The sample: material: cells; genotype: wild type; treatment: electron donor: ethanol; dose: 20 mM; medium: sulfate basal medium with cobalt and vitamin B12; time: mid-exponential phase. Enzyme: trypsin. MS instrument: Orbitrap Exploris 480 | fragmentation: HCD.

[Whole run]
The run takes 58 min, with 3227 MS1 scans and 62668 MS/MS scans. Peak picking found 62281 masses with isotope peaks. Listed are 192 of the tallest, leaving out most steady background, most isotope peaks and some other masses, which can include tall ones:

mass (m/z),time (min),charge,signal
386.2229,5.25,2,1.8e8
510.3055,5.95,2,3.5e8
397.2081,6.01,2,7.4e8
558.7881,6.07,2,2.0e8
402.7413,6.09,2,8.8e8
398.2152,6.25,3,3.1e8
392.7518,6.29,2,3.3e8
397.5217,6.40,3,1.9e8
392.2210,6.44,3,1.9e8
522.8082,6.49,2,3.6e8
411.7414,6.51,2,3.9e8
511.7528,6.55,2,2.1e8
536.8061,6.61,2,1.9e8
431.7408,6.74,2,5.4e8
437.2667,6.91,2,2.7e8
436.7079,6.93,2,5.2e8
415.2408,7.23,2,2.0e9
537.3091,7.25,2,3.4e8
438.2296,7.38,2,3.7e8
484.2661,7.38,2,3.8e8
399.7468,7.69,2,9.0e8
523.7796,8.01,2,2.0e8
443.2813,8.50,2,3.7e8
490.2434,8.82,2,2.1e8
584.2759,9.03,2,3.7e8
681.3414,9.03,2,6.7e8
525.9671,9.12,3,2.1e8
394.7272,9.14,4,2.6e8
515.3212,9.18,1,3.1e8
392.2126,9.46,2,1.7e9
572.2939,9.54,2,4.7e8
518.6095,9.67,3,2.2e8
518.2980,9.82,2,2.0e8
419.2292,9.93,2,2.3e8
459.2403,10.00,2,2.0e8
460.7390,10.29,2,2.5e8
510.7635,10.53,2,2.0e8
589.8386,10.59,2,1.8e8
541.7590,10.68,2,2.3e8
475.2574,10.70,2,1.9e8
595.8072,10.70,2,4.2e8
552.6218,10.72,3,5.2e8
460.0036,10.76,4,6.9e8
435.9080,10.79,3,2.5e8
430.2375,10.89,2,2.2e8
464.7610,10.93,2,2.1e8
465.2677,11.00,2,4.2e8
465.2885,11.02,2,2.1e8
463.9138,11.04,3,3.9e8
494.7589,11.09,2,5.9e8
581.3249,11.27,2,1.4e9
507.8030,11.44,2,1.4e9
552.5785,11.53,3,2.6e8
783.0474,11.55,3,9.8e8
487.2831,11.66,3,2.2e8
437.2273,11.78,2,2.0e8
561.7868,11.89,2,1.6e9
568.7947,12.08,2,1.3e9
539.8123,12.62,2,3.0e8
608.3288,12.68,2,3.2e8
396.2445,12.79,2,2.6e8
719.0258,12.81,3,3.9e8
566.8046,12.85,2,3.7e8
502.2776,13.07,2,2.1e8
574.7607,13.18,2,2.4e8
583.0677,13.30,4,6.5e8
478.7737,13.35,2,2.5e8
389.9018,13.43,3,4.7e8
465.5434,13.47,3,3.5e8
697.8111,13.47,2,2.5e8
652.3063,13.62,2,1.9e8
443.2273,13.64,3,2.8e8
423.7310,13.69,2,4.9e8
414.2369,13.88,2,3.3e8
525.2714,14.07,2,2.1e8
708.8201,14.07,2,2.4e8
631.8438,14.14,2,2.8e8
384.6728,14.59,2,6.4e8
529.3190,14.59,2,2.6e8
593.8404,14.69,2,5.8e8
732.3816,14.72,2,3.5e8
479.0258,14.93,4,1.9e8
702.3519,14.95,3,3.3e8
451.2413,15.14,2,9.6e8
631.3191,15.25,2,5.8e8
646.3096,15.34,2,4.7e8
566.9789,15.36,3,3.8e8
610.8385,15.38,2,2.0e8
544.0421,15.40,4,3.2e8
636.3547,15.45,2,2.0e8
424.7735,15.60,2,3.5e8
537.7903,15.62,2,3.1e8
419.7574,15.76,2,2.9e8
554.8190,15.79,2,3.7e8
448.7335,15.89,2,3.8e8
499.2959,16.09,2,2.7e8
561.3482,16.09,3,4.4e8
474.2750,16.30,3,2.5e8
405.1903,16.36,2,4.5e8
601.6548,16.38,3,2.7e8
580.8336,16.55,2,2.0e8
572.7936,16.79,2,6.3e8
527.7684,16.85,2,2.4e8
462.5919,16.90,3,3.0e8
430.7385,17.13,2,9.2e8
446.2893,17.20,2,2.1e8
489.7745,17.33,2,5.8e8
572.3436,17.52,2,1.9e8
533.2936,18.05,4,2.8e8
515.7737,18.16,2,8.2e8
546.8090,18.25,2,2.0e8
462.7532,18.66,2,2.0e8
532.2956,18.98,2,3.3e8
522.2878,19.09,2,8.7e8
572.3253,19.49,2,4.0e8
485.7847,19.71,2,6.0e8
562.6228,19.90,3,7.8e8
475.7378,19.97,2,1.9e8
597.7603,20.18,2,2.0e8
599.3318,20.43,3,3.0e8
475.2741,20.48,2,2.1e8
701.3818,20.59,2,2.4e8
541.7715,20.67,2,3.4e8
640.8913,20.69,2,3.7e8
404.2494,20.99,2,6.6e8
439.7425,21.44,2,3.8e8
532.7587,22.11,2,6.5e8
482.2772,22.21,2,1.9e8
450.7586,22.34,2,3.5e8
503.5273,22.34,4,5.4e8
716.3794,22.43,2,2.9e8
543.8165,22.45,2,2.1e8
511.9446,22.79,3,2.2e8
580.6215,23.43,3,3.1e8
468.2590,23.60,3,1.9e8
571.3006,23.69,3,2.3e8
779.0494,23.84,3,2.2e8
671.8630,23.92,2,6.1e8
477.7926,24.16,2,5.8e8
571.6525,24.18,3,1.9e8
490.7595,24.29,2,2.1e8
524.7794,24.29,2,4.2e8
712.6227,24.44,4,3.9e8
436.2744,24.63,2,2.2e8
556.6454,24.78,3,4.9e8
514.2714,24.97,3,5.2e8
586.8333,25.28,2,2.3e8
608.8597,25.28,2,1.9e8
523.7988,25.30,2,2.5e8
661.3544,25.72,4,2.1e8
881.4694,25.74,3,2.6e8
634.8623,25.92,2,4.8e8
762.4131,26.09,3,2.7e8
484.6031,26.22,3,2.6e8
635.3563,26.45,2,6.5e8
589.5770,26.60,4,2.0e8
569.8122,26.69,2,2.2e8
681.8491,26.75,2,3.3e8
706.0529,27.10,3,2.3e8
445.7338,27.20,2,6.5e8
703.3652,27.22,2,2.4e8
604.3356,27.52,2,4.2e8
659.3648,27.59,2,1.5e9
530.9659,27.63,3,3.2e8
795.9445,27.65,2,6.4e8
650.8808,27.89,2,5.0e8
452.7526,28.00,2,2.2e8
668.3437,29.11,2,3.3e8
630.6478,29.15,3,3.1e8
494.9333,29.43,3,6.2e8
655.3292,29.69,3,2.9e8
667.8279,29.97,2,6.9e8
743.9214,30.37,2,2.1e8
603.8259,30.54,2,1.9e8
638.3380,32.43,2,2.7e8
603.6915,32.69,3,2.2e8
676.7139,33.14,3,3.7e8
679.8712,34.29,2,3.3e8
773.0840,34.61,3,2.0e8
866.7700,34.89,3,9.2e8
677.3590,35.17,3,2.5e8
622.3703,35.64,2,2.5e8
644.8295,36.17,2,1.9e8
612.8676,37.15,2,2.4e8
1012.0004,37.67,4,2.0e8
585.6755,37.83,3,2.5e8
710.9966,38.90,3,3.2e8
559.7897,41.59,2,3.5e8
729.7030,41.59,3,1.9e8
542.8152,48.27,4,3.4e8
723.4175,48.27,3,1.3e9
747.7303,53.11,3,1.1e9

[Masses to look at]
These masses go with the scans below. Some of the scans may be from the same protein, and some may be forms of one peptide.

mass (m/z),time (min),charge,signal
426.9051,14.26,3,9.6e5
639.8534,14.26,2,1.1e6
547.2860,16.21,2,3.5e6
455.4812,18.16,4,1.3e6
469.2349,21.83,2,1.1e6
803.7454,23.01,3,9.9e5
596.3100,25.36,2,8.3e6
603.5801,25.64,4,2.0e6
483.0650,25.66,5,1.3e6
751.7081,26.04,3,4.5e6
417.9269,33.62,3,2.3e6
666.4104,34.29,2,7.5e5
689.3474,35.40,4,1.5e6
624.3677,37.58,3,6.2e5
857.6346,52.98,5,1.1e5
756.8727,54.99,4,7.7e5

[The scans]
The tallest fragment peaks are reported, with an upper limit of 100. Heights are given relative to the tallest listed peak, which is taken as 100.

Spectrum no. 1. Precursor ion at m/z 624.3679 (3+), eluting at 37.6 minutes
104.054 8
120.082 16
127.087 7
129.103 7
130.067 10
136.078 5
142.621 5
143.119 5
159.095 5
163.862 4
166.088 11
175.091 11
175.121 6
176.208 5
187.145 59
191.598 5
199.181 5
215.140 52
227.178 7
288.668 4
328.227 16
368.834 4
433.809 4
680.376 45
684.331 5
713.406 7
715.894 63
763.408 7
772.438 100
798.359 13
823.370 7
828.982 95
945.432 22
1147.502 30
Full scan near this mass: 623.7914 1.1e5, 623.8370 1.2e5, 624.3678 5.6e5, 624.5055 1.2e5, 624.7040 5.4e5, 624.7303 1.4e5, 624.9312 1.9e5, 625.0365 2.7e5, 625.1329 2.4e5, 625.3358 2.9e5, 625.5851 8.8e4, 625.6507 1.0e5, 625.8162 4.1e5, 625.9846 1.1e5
Best hit: TLILAPTRELAEQIFR
Chance of being right: 0.90
Next best: -
Source protein: DEAD-box ATP-dependent RNA helicase RhpA (C3Y92_01245, A0A4P6HG71, Solidesulfovibrio carbinolicus)
Peak assignments:
772.438  y13^2
828.982  y14^2
715.894  y12^2
187.145  a2
215.140  b2
680.376  y11^2
328.227  b3
120.082  Imm-F
763.408  y6
227.178  internal LI
175.121  y1
199.181  internal LI-28

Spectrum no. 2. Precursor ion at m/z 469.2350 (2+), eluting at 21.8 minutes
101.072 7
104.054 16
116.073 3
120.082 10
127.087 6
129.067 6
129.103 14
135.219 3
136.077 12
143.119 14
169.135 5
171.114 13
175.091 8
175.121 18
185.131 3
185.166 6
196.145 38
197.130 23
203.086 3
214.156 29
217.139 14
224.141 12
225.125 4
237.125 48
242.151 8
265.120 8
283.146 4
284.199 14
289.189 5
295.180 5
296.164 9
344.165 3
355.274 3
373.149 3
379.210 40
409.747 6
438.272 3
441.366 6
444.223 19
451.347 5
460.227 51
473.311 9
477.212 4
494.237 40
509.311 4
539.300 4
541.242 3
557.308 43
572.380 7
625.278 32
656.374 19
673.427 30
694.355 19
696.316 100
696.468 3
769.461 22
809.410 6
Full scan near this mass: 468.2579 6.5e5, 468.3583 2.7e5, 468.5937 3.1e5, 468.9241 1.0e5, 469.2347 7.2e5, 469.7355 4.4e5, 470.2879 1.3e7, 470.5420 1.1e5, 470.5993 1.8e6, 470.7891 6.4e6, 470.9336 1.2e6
Best hit: QIAMDGFR
Chance of being right: 0.99
Next best: -
Source protein: DEAD-box ATP-dependent RNA helicase RhpA (C3Y92_01245, A0A4P6HG71, Solidesulfovibrio carbinolicus)
Peak assignments:
696.316  y6
460.227  p-18^2
494.237  y4
379.210  y3
625.278  y5
214.156  a2
175.121  y1
104.054  Imm-M
224.141  b2-18
120.082  Imm-F
296.164  b3-17
175.091  internal AM-28
242.151  b2
101.072  a1
295.180  b3-18
225.125  b2-17
477.212  y4-17
541.242  b5-18
185.131  internal IA
203.086  internal AM

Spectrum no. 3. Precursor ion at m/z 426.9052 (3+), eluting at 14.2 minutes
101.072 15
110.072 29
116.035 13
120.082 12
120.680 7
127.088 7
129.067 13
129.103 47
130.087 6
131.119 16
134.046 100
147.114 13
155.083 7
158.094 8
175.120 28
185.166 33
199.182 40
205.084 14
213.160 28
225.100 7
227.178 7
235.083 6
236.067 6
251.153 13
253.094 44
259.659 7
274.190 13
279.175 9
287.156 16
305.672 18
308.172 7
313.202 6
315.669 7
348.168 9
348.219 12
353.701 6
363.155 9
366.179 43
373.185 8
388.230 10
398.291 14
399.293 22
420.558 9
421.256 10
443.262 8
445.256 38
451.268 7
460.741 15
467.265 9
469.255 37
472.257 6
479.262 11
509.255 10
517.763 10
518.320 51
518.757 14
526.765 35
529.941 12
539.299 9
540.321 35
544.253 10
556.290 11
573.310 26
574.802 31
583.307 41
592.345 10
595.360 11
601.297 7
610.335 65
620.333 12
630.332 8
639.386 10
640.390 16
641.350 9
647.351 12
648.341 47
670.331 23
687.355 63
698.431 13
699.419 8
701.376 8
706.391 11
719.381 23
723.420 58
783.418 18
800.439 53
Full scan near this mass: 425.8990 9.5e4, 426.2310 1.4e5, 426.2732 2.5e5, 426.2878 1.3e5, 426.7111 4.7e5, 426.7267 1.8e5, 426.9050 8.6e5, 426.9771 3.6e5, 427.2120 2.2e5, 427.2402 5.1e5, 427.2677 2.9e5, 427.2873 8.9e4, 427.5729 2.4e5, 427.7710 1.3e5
Best hit: LLDHLNQGNVR
Chance of being right: 0.99
Next best: -
Source protein: DEAD-box ATP-dependent RNA helicase RhpA (C3Y92_01245, A0A4P6HG71, Solidesulfovibrio carbinolicus)
Peak assignments:
687.355  y6
800.439  y7
366.179  internal LDH
583.307  y10^2
199.182  a2
445.256  y4
469.255  y8^2
526.765  y9^2
574.802  y10-17^2
110.072  Imm-H
175.120  y1
573.310  y5
670.331  y6-17
783.418  y7-17
287.156  y5^2
101.072  Imm-Q
460.741  y8-17^2
274.190  y2
556.290  y5-17
479.262  b4
706.391  b6
388.230  y3
517.763  y9-18^2
592.345  b5
158.094  y1-17
451.268  a4
227.178  b2
353.701  b6^2

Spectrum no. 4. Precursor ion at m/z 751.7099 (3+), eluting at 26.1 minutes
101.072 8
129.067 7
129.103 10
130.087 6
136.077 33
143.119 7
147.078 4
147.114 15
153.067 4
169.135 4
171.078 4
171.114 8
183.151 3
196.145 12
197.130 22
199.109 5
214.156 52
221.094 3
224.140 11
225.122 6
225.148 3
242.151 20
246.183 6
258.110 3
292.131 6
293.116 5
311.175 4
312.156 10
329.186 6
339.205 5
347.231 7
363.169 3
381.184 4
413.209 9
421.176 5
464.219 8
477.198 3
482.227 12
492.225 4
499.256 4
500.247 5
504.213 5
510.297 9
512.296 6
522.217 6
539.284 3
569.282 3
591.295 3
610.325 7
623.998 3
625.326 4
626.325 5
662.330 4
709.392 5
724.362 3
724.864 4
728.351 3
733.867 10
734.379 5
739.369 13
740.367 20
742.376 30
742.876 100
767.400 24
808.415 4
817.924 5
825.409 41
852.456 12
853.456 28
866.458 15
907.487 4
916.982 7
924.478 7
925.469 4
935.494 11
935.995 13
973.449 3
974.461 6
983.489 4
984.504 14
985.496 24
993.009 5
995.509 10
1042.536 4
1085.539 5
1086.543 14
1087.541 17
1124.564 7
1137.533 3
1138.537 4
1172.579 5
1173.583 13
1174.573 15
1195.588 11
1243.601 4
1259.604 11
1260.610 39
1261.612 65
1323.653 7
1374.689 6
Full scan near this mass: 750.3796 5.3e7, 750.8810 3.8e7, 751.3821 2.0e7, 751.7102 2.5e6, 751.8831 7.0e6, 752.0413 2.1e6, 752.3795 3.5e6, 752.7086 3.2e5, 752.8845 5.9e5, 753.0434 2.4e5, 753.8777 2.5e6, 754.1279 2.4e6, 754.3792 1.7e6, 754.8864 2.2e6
Best hit: AGYETPTPIQAEAVPHVMEGR
Chance of being right: 0.99
Next best: -
Source protein: DEAD-box ATP-dependent RNA helicase RhpA (C3Y92_01245, A0A4P6HG71, Solidesulfovibrio carbinolicus)
Peak assignments:
825.409  y7
136.077  Imm-Y
767.400  y14^2
866.458  y16^2
1195.588  y11
995.509  y9
413.209  y7^2
101.072  a2
129.067  b2
916.982  y17^2
1124.564  y10
924.478  y8
1323.653  y12
610.325  internal PIQAEA
292.131  b3
522.217  b5
504.213  b5-18
817.924  y15^2
339.205  internal PIQ
421.176  b4
662.330  y12^2
492.225  y4
728.351  y6
591.295  y5
539.284  internal PIQAE
Likely co-fragmented peptide: QLSSTMLNDYTVK [z=2] - y1 147.114, b2 242.151, y2 246.183, b3 329.186, y3 347.231, y4 510.297, y5 625.326, y6 739.369, y7 852.456, y8 983.489

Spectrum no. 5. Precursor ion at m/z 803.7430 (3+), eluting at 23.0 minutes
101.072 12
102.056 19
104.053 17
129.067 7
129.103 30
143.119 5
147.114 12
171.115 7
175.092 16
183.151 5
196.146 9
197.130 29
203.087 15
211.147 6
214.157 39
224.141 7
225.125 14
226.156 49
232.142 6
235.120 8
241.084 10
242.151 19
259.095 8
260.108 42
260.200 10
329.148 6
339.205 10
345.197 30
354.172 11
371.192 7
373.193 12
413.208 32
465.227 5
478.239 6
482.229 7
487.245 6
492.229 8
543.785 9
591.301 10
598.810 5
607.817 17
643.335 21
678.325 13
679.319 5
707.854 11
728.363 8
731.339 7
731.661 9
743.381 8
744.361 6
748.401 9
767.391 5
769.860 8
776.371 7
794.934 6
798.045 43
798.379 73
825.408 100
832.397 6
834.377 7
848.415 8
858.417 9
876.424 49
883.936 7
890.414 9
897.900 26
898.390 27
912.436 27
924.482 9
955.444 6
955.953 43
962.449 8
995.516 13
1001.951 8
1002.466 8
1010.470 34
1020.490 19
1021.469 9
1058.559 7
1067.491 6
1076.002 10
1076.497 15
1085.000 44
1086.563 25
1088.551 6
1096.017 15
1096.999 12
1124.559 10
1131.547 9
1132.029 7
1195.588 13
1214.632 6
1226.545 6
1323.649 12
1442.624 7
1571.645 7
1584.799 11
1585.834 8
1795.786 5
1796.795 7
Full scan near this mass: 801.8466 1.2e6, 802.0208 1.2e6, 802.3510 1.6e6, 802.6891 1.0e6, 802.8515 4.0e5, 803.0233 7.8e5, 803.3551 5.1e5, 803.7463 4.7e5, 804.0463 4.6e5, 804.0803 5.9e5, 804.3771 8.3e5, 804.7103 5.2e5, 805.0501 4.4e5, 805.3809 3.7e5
Against scan 4, this peptide measures about 156.10 Da heavier. Shared peaks include scan 4's y7, y7^2, y8, y9, y10, y11, y12 and y14^2. Shifted by that mass: that scan's b5 to 678.325 (b6 here).
Best hit: RAGYETPTPIQAEAVPHVMEGR
Chance of being right: 0.99
Next best: -
Source protein: DEAD-box ATP-dependent RNA helicase RhpA (C3Y92_01245, A0A4P6HG71, Solidesulfovibrio carbinolicus)
Peak assignments:
825.408  y7
876.424  b8
413.208  y7^2
1086.563  b10
643.335  b12^2
102.056  Imm-E
104.053  Imm-M
607.817  b11^2
678.325  b6
995.516  y9
1195.588  y11
1323.649  y12
101.072  Imm-Q
707.854  b13^2
1584.799  b15
1124.559  y10
591.301  y5
339.205  internal PIQ
858.417  b8-18
924.482  y8
543.785  b10^2
492.229  y4
743.381  b14^2
728.363  y6
371.192  internal AEAV
487.245  b9^2
478.239  b9-18^2
232.142  y2
1214.632  b11
329.148  internal QAE
767.391  y14^2
598.810  b11-18^2
465.227  internal PHVM

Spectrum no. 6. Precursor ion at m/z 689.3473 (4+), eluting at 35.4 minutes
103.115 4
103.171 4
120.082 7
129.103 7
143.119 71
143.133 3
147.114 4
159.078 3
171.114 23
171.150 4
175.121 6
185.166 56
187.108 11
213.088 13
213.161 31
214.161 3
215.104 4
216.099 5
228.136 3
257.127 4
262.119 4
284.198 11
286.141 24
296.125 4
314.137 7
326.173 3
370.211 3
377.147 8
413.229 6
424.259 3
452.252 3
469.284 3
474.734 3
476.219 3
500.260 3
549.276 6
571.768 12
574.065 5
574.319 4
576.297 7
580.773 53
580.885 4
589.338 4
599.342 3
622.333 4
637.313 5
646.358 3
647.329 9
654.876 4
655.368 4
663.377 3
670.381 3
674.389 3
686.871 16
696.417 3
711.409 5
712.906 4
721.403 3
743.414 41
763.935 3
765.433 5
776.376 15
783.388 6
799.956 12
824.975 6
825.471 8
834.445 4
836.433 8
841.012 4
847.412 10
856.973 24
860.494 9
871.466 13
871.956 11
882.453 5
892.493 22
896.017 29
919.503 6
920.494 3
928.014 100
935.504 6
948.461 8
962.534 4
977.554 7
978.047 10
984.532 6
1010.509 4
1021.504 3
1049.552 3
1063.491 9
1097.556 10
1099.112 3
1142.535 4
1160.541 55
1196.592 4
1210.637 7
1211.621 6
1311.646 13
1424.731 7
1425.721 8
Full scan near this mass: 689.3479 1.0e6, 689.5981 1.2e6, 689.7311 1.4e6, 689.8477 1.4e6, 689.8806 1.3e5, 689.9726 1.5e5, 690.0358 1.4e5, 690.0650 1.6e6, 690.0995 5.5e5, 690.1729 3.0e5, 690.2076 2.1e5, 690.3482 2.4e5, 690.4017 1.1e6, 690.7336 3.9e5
Best hit: GIDVSQVAHVVNFDIPDTAEAYTHR
Chance of being right: 0.99
Next best: -
Source protein: DEAD-box ATP-dependent RNA helicase RhpA (C3Y92_01245, A0A4P6HG71, Solidesulfovibrio carbinolicus)
Peak assignments:
143.119  a2
1160.541  y10
580.773  y10^2
286.141  b3
171.114  b2
776.376  y6
571.768  y10-18^2
847.412  y7
1063.491  y9
647.329  y5
377.147  internal NFD
948.461  y8
576.297  y4
120.082  Imm-F
314.137  internal PDT
413.229  y3
175.121  y1
637.313  y11^2
296.125  internal PDT-18
1142.535  y10-18
326.173  internal DIP
476.219  internal VNFD
474.734  y8^2

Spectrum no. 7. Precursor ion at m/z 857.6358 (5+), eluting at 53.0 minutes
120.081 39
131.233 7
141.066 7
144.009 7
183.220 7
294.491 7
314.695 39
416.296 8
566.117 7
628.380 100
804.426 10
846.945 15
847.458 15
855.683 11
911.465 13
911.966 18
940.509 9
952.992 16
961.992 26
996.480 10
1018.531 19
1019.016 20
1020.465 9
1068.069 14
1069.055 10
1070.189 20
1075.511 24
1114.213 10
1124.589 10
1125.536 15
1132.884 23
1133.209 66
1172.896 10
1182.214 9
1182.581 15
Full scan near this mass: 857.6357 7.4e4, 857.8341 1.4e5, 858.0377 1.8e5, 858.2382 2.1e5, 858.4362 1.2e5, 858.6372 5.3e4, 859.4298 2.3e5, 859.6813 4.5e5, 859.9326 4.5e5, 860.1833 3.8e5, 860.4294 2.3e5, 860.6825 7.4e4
Best hit: LLDHLNQGNVRFDGLETLVLDEADHMFDMGFLPDIKR
Chance of being right: 0.90
Next best: -
Source protein: DEAD-box ATP-dependent RNA helicase RhpA (C3Y92_01245, A0A4P6HG71, Solidesulfovibrio carbinolicus)
Peak assignments:
628.380  y5
1133.209  b30^3 13C
120.081  Imm-F
314.695  y5^2
961.992  b17^2
1075.511  y18^2
1132.884  b30^3
1070.189  b28^3
1018.531  b18^2
911.966  b16^2 13C
952.992  b17-18^2
846.945  b15^2
1068.069  b19^2
911.465  b16^2
416.296  y3

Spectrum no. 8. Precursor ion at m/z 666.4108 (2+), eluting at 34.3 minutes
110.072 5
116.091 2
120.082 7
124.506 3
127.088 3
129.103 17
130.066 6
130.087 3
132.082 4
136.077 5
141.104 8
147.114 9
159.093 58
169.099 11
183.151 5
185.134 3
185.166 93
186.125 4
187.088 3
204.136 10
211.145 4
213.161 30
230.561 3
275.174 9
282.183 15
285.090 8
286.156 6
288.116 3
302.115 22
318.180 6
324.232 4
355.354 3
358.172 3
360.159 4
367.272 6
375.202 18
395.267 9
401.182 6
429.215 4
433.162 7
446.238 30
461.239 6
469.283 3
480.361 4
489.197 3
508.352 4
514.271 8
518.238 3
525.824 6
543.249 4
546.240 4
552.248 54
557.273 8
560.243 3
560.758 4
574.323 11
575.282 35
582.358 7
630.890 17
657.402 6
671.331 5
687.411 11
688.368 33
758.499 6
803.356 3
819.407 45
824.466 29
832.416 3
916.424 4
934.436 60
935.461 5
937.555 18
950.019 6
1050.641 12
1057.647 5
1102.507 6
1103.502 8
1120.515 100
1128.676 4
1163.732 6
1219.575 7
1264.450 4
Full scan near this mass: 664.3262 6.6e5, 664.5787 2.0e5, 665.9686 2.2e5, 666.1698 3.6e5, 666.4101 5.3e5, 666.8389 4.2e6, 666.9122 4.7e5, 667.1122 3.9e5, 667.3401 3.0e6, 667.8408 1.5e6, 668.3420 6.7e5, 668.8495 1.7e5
Best hit: APLLLHLLGEAGK
Chance of being right: 0.99
Next best: -
Source protein: DEAD-box ATP-dependent RNA helicase RhpA (C3Y92_01245, A0A4P6HG71, Solidesulfovibrio carbinolicus)
Peak assignments:
824.466  y8
937.555  y9
630.890  y12^2
129.103  y1-18
282.183  b3
1050.641  y10
574.323  y6
687.411  y7
169.099  b2
204.136  y2
147.114  y1
395.267  b4
275.174  y3
141.104  a2
582.358  y11^2
758.499  b7
1163.732  y11
461.239  y5
367.272  a4
525.824  y10^2
657.402  p-18^2
110.072  Imm-H
1057.647  b10
324.232  internal PLL
1128.676  b11
480.361  a5
508.352  b5
186.125  y2-18
469.283  y9^2
130.087  y1-17
Likely co-fragmented peptide: LVWDMLEAGNGK [z=2] - b2 213.161, y3 318.180, y4 375.202, y5 446.238, b4 514.271, y6 575.282, y7 688.368, y8 819.407, y9 934.436, y10 1120.515

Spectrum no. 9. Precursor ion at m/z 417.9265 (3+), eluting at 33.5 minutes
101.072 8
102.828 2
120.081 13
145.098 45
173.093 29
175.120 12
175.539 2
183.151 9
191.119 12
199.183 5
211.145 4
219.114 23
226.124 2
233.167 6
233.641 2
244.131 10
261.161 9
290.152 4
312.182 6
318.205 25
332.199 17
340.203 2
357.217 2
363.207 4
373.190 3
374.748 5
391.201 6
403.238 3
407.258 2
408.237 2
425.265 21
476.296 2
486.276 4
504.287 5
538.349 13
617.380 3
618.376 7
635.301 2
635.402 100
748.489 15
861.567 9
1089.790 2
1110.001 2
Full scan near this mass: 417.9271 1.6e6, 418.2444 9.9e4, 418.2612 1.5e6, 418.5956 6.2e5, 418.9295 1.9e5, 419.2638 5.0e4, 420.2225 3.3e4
Best hit: TAAFLLPILHR
Chance of being right: 0.99
Next best: -
Source protein: DEAD-box ATP-dependent RNA helicase RhpA (C3Y92_01245, A0A4P6HG71, Solidesulfovibrio carbinolicus)
Peak assignments:
635.402  y5
145.098  a2
173.093  b2
318.205  y5^2
219.114  internal AF
425.265  y3
332.199  internal AFL
748.489  y6
120.081  Imm-F
538.349  y4
191.119  internal AF-28
175.120  y1
244.131  b3
261.161  internal FL
183.151  internal LP-28
861.567  y7
618.376  y5-17
391.201  b4
312.182  y2
233.167  internal FL-28
374.748  y6^2
504.287  b5
211.145  internal LP
363.207  a4
290.152  internal AAF
486.276  b5-18
403.238  internal AAFL
373.190  b4-18
408.237  y3-17

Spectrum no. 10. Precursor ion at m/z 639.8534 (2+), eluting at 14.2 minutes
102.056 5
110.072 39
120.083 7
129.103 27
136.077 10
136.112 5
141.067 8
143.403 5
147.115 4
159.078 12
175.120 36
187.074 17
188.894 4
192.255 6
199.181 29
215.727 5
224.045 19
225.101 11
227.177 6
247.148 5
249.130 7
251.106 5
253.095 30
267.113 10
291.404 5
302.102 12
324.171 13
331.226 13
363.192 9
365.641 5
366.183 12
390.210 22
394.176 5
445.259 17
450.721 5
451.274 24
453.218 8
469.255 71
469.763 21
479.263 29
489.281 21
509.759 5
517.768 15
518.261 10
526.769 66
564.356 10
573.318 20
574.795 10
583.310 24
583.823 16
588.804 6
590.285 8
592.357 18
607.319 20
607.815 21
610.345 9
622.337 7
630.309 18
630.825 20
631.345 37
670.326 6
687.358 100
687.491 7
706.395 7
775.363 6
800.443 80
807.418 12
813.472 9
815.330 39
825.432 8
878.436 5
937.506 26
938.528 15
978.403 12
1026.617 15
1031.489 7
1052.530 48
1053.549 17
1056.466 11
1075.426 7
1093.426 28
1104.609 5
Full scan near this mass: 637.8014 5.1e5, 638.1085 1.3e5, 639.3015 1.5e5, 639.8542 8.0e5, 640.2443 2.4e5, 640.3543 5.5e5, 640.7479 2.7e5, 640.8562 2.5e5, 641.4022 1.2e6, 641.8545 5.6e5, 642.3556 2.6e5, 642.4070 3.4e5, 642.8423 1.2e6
Same neutral mass as scan 3, at another charge and at about the same time. Shared peaks include that scan's y1, y4, y5, y6, y7, y8^2, y9^2 and y10^2.
Best hit: LLDHLNQGNVR
Chance of being right: 0.99
Next best: -
Source protein: DEAD-box ATP-dependent RNA helicase RhpA (C3Y92_01245, A0A4P6HG71, Solidesulfovibrio carbinolicus)
Peak assignments:
687.358  y6
800.443  y7
469.255  y8^2
526.769  y9^2
1052.530  y9
110.072  Imm-H
631.345  p-17^2
175.120  y1
253.095  internal DH
199.181  a2
479.263  b4
937.506  y8
583.310  y10^2
573.318  y5
445.259  y4
517.768  y9-18^2
225.101  internal DH-28
574.795  y10-17^2
518.261  y9-17^2
706.395  b6
670.326  y6-17
227.177  b2

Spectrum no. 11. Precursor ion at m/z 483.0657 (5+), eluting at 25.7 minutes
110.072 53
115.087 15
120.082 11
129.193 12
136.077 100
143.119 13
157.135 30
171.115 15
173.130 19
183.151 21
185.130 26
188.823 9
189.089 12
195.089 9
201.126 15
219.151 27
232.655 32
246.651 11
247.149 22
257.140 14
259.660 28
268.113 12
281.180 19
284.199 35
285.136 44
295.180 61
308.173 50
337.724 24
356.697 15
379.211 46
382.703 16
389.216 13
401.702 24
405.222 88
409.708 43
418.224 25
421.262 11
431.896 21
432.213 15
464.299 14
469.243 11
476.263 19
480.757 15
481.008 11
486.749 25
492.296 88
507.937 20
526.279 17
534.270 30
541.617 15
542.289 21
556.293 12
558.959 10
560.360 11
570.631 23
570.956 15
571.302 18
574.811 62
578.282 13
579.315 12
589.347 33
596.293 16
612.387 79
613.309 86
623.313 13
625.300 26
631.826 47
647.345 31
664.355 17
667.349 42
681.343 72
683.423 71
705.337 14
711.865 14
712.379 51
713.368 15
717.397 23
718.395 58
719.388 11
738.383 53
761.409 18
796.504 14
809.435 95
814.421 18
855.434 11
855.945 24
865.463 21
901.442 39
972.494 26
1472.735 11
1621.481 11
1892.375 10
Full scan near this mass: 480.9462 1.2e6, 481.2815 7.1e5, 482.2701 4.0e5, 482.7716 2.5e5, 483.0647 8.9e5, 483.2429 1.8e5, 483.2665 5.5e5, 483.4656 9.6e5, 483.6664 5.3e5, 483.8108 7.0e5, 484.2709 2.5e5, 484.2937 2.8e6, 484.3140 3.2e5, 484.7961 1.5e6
Best hit: IGHLAPLSTVEHAIYPVSHNQK
Chance of being right: 0.99
Next best: -
Source protein: DEAD-box ATP-dependent RNA helicase RhpA (C3Y92_01245, A0A4P6HG71, Solidesulfovibrio carbinolicus)
Peak assignments:
136.077  Imm-Y
809.435  y7
405.222  y7^2
492.296  b5
613.309  y5
295.180  b6^2
110.072  Imm-H
712.379  y6
308.173  b3
379.211  internal GHLA
589.347  b6
647.345  y11^2
972.494  y8
486.749  y8^2
570.631  y15^3
431.896  y11^3
507.937  y13^3
761.409  y13^2
526.279  y4
664.355  y18^3
596.293  y5-17
541.617  y14^3
356.697  y6^2
171.115  b2
464.299  a5
711.865  y12^2
389.216  y3
143.119  a2
855.434  y15^2
421.262  b4
246.651  b5^2

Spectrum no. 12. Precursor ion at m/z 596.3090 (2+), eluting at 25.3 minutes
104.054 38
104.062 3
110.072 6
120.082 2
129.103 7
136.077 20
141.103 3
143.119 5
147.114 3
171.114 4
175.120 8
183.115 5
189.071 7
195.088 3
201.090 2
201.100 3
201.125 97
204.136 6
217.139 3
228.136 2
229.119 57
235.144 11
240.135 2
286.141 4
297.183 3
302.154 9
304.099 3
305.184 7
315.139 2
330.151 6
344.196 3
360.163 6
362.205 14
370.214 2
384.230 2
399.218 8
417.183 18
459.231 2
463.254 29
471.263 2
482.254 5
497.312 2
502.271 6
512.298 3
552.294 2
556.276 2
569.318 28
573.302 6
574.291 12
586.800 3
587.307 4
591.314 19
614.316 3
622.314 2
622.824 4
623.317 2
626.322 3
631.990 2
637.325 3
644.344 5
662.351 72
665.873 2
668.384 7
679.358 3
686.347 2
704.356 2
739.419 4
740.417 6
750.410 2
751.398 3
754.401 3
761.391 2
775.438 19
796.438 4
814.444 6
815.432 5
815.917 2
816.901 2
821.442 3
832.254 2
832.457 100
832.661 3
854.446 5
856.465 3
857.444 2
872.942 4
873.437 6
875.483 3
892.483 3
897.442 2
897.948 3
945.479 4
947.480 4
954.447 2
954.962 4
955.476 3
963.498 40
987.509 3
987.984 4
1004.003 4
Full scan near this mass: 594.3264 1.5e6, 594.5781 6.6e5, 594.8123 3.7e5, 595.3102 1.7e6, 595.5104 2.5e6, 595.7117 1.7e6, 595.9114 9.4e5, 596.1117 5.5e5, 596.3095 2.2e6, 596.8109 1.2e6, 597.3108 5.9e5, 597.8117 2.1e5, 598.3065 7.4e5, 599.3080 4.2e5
Best hit: DLMGLAQTGTGK
Chance of being right: 0.99
Next best: -
Source protein: DEAD-box ATP-dependent RNA helicase RhpA (C3Y92_01245, A0A4P6HG71, Solidesulfovibrio carbinolicus)
Peak assignments:
832.457  y9
201.125  a2
662.351  y7
229.119  b2
963.498  y10
104.054  Imm-M
463.254  y5
591.314  y6
775.438  y8
417.183  b4
362.205  y4
574.291  y6-17
302.154  internal LMG
189.071  internal MG
129.103  y1-18
305.184  y3
814.444  y9-18
204.136  y2
573.302  y6-18
360.163  b3
143.119  internal GL-28
644.344  y7-18
482.254  y10^2
815.432  y9-17
945.479  y10-18
171.114  internal GL
587.307  p-18^2
147.114  y1
344.196  y4-18
370.214  internal GLAQ

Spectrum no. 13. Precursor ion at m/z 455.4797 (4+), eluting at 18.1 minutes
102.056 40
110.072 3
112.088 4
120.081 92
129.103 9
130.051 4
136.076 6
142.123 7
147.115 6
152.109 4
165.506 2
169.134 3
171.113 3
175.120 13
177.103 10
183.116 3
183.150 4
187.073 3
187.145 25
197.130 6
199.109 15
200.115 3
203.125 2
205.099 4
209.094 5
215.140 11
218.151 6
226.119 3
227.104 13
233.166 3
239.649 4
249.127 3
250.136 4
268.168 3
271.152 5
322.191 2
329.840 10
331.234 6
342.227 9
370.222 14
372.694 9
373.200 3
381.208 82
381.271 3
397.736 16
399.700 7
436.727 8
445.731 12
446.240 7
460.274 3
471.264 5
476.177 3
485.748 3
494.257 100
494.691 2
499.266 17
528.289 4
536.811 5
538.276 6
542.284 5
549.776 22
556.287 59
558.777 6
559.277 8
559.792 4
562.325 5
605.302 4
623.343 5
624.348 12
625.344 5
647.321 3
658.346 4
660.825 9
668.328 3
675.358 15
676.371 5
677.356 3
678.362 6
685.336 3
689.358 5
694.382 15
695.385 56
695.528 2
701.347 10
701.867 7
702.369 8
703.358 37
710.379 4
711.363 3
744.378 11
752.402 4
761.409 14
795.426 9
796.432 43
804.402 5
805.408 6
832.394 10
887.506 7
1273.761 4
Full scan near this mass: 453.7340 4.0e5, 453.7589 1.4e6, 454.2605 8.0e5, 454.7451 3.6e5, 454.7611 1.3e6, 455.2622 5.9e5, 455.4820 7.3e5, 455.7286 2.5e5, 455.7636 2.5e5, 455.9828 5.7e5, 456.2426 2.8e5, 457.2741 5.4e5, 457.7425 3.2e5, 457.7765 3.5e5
Best hit: RNVEGFEPEPGEFRR
Chance of being right: 0.99
Next best: -
Source protein: DEAD-box ATP-dependent RNA helicase RhpA (C3Y92_01245, A0A4P6HG71, Solidesulfovibrio carbinolicus)
Peak assignments:
494.257  y8^2
120.081  Imm-F
381.208  y6^2
556.287  b5
102.056  Imm-E
703.358  b6
549.776  y9-18^2
499.266  b4
199.109  internal EP-28
675.358  a6
761.409  y6
370.222  b3
227.104  internal EP
175.120  y1
445.731  y7^2
744.378  y6-17
177.103  b3-17^2
329.840  y8^3
832.394  b7
660.825  y11^2
342.227  a3
372.694  y6-17^2
436.727  y7-18^2
559.277  y9^2 13C
538.276  b5-18
558.777  y9^2
271.152  b2
209.094  internal EP-18
804.402  a7
239.649  y3^2
528.289  a5
112.088  Imm-R-17
250.136  b4^2
205.099  internal GF
485.748  y8-17^2
200.115  internal EP-28 13C
187.073  internal EG

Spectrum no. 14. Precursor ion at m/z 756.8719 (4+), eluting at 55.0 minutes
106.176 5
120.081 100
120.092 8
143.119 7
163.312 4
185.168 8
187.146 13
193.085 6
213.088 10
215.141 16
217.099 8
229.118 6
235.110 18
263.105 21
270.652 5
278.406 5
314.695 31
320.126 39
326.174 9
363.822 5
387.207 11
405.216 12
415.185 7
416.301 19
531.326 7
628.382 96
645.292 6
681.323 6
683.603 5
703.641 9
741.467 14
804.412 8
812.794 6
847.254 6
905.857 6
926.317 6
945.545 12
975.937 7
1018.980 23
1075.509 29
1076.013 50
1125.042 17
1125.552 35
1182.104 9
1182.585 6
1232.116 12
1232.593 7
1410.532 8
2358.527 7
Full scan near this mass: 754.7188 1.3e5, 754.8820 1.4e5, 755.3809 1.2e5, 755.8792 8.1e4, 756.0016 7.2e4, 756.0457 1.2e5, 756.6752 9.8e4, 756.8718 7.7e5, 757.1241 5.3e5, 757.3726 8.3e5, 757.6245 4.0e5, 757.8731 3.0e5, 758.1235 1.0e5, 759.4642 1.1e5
Compared with scan 7, this peptide measures about 1259.68 Da lighter. Shared peaks include scan 7's y3, y5, y5^2 and y18^2.
Best hit: FDGLETLVLDEADHMFDMGFLPDIKR
Chance of being right: 0.90
Next best: -
Source protein: DEAD-box ATP-dependent RNA helicase RhpA (C3Y92_01245, A0A4P6HG71, Solidesulfovibrio carbinolicus)
Peak assignments:
120.081  Imm-F
628.382  y5
1076.013  y18^2 13C
320.126  b3
1125.552  y19^2 13C
314.695  y5^2
1075.509  y18^2
1018.980  y17^2
263.105  b2
416.301  y3
235.110  a2
1125.042  y19^2
215.141  internal TL
741.467  y6
187.146  internal TL-28
1232.116  y21^2
213.088  internal PD
326.174  internal LPD
531.326  y4
415.185  internal DGLE
645.292  b6-18
229.118  internal LD

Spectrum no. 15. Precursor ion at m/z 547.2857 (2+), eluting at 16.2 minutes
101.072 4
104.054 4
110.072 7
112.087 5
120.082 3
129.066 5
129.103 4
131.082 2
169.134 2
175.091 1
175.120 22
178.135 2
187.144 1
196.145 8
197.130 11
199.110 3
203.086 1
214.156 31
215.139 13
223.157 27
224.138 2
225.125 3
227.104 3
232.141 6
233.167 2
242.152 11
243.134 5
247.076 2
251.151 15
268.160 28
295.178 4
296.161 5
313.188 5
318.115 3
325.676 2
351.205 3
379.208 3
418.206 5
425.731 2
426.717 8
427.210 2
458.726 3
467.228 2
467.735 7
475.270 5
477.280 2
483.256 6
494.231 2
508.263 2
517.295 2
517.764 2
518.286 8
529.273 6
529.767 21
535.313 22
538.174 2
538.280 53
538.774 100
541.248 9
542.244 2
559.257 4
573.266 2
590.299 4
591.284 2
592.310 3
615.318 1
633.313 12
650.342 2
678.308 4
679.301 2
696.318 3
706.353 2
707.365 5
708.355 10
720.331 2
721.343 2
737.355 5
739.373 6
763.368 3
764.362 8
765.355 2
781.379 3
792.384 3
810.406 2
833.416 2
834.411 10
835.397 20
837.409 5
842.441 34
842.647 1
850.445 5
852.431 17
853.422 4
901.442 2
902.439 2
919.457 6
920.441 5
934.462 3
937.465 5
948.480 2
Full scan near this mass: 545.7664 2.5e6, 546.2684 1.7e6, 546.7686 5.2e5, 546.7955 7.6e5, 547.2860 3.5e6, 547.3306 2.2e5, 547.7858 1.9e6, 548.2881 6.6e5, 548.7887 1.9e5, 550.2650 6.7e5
Compared with scan 2, the neutral mass is about 156.10 Da heavier. The peaks in common include that scan's b2 and y1. Moved by the same mass: scan 2's y3 to 535.313 (y4 here), y4 to 650.342 (y5 here), y5 to 781.379 (y6 here), y6 to 852.431 (y7 here).
Best hit: QIAMDGFRR
Chance of being right: 0.99
Next best: -
Source protein: DEAD-box ATP-dependent RNA helicase RhpA (C3Y92_01245, A0A4P6HG71, Solidesulfovibrio carbinolicus)
Peak assignments:
538.774  p-17^2
538.280  p-18^2
214.156  a2
268.160  y4^2
535.313  y4
175.120  y1
835.397  y7-17
852.431  y7
633.313  y5-17
242.152  b2
834.411  y7-18
541.248  b5-18
764.362  y6-17
426.717  y7^2
518.286  y4-17
483.256  y8^2
919.457  b8
313.188  b3
418.206  y7-17^2
296.161  b3-17
112.087  Imm-R-17
295.178  b3-18
101.072  a1
104.054  Imm-M
559.257  b5
120.082  Imm-F
318.115  internal AMD
763.368  y6-18
225.125  b2-17
781.379  y6
650.342  y5
427.210  b4-17
224.138  b2-18
902.439  b8-17
901.442  b8-18
247.076  internal MD
948.480  y8-17
325.676  y5^2
203.086  internal AM
175.091  internal AM-28

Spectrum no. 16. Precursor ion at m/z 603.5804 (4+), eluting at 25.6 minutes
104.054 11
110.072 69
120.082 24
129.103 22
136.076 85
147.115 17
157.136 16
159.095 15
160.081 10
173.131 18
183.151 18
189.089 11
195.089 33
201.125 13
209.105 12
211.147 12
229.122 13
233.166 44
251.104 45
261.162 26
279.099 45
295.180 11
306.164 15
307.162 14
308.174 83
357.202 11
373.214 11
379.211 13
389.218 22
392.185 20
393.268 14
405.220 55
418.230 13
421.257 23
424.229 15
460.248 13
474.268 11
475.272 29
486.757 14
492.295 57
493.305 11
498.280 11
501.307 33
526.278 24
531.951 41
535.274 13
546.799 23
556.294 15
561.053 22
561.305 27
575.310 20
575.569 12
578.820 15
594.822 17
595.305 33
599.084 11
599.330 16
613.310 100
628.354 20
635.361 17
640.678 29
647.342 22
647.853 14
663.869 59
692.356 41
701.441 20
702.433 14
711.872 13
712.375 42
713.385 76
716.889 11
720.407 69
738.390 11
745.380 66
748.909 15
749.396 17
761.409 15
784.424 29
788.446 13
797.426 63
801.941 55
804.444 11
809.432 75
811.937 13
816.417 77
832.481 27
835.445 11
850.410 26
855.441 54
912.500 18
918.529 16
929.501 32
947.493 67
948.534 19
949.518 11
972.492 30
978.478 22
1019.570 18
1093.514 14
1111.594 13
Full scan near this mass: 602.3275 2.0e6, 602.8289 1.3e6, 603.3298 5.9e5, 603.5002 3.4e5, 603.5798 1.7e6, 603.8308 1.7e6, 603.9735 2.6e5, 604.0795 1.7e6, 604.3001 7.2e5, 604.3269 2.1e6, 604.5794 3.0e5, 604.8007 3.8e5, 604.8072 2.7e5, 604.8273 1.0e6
The same neutral mass as scan 11, in a different charge state and at about the same time. Recurring here: scan 11's y7, y7^2, y8, y8^2, y11^2, y12^2, y13^2 and y15^2.
Best hit: IGHLAPLSTVEHAIYPVSHNQK
Chance of being right: 0.99
Next best: -
Source protein: DEAD-box ATP-dependent RNA helicase RhpA (C3Y92_01245, A0A4P6HG71, Solidesulfovibrio carbinolicus)
Peak assignments:
613.310  y5
136.076  Imm-Y
308.174  b3
809.432  y7
720.407  b14^2
110.072  Imm-H
663.869  b13^2
492.295  b5
405.220  y7^2
801.941  b15^2
855.441  y15^2
712.375  y6
195.089  internal GH
595.305  y5-18
972.492  y8
640.678  y17^3
561.305  y20^4 13C
526.278  y4
421.257  b4
647.342  y11^2
389.218  y3
561.053  y20^4
129.103  y1-18
575.310  y21^4
628.354  b12^2
183.151  internal PL-28
173.131  internal LS-28
147.115  y1
599.330  p-17^4
761.409  y13^2
578.820  y10^2
486.757  y8^2
307.162  y5^2
702.433  b7
201.125  internal LS
229.122  internal VE
811.937  y14^2
711.872  y12^2
379.211  internal GHLA
209.105  internal HA
211.147  internal PL
295.180  b6^2
599.084  p-18^4
189.089  internal ST
804.444  p^3
Likely co-fragmented peptide: DYLAGLDSPEK [z=2] - b2 279.099, y3 373.214, b3 392.185, y7 745.380, y8 816.417, y9 929.501

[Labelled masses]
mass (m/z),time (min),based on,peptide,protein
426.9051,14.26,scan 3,LLDHLNQGNVR,DEAD-box ATP-dependent RNA helicase RhpA (A0A4P6HG71)
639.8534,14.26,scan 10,LLDHLNQGNVR,DEAD-box ATP-dependent RNA helicase RhpA (A0A4P6HG71)
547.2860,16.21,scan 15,QIAMDGFRR,DEAD-box ATP-dependent RNA helicase RhpA (A0A4P6HG71)
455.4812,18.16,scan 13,RNVEGFEPEPGEFRR,DEAD-box ATP-dependent RNA helicase RhpA (A0A4P6HG71)
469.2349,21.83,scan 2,QIAMDGFR,DEAD-box ATP-dependent RNA helicase RhpA (A0A4P6HG71)
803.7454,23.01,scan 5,RAGYETPTPIQAEAVPHVMEGR,DEAD-box ATP-dependent RNA helicase RhpA (A0A4P6HG71)
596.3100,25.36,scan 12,DLMGLAQTGTGK,DEAD-box ATP-dependent RNA helicase RhpA (A0A4P6HG71)
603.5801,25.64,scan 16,IGHLAPLSTVEHAIYPVSHNQK,DEAD-box ATP-dependent RNA helicase RhpA (A0A4P6HG71)
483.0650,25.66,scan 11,IGHLAPLSTVEHAIYPVSHNQK,DEAD-box ATP-dependent RNA helicase RhpA (A0A4P6HG71)
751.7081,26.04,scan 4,AGYETPTPIQAEAVPHVMEGR,DEAD-box ATP-dependent RNA helicase RhpA (A0A4P6HG71)
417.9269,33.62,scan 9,TAAFLLPILHR,DEAD-box ATP-dependent RNA helicase RhpA (A0A4P6HG71)
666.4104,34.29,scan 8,APLLLHLLGEAGK,DEAD-box ATP-dependent RNA helicase RhpA (A0A4P6HG71)
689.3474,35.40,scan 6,GIDVSQVAHVVNFDIPDTAEAYTHR,DEAD-box ATP-dependent RNA helicase RhpA (A0A4P6HG71)
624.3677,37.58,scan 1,TLILAPTRELAEQIFR,DEAD-box ATP-dependent RNA helicase RhpA (A0A4P6HG71)
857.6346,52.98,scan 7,LLDHLNQGNVRFDGLETLVLDEADHMFDMGFLPDIKR,DEAD-box ATP-dependent RNA helicase RhpA (A0A4P6HG71)
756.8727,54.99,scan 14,FDGLETLVLDEADHMFDMGFLPDIKR,DEAD-box ATP-dependent RNA helicase RhpA (A0A4P6HG71)

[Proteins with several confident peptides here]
- Scans 1, 2, 3, 4, 5, 6, 7, 8, 9, 10, 11, 12, 13, 14, 15 and 16: 14 peptides of DEAD-box ATP-dependent RNA helicase RhpA (C3Y92_01245, A0A4P6HG71, Solidesulfovibrio carbinolicus). These scans cover residues 18-62, 75-90, 133-169, 207-241, 281-289, 304-328 and 367-381 of its 496 residues.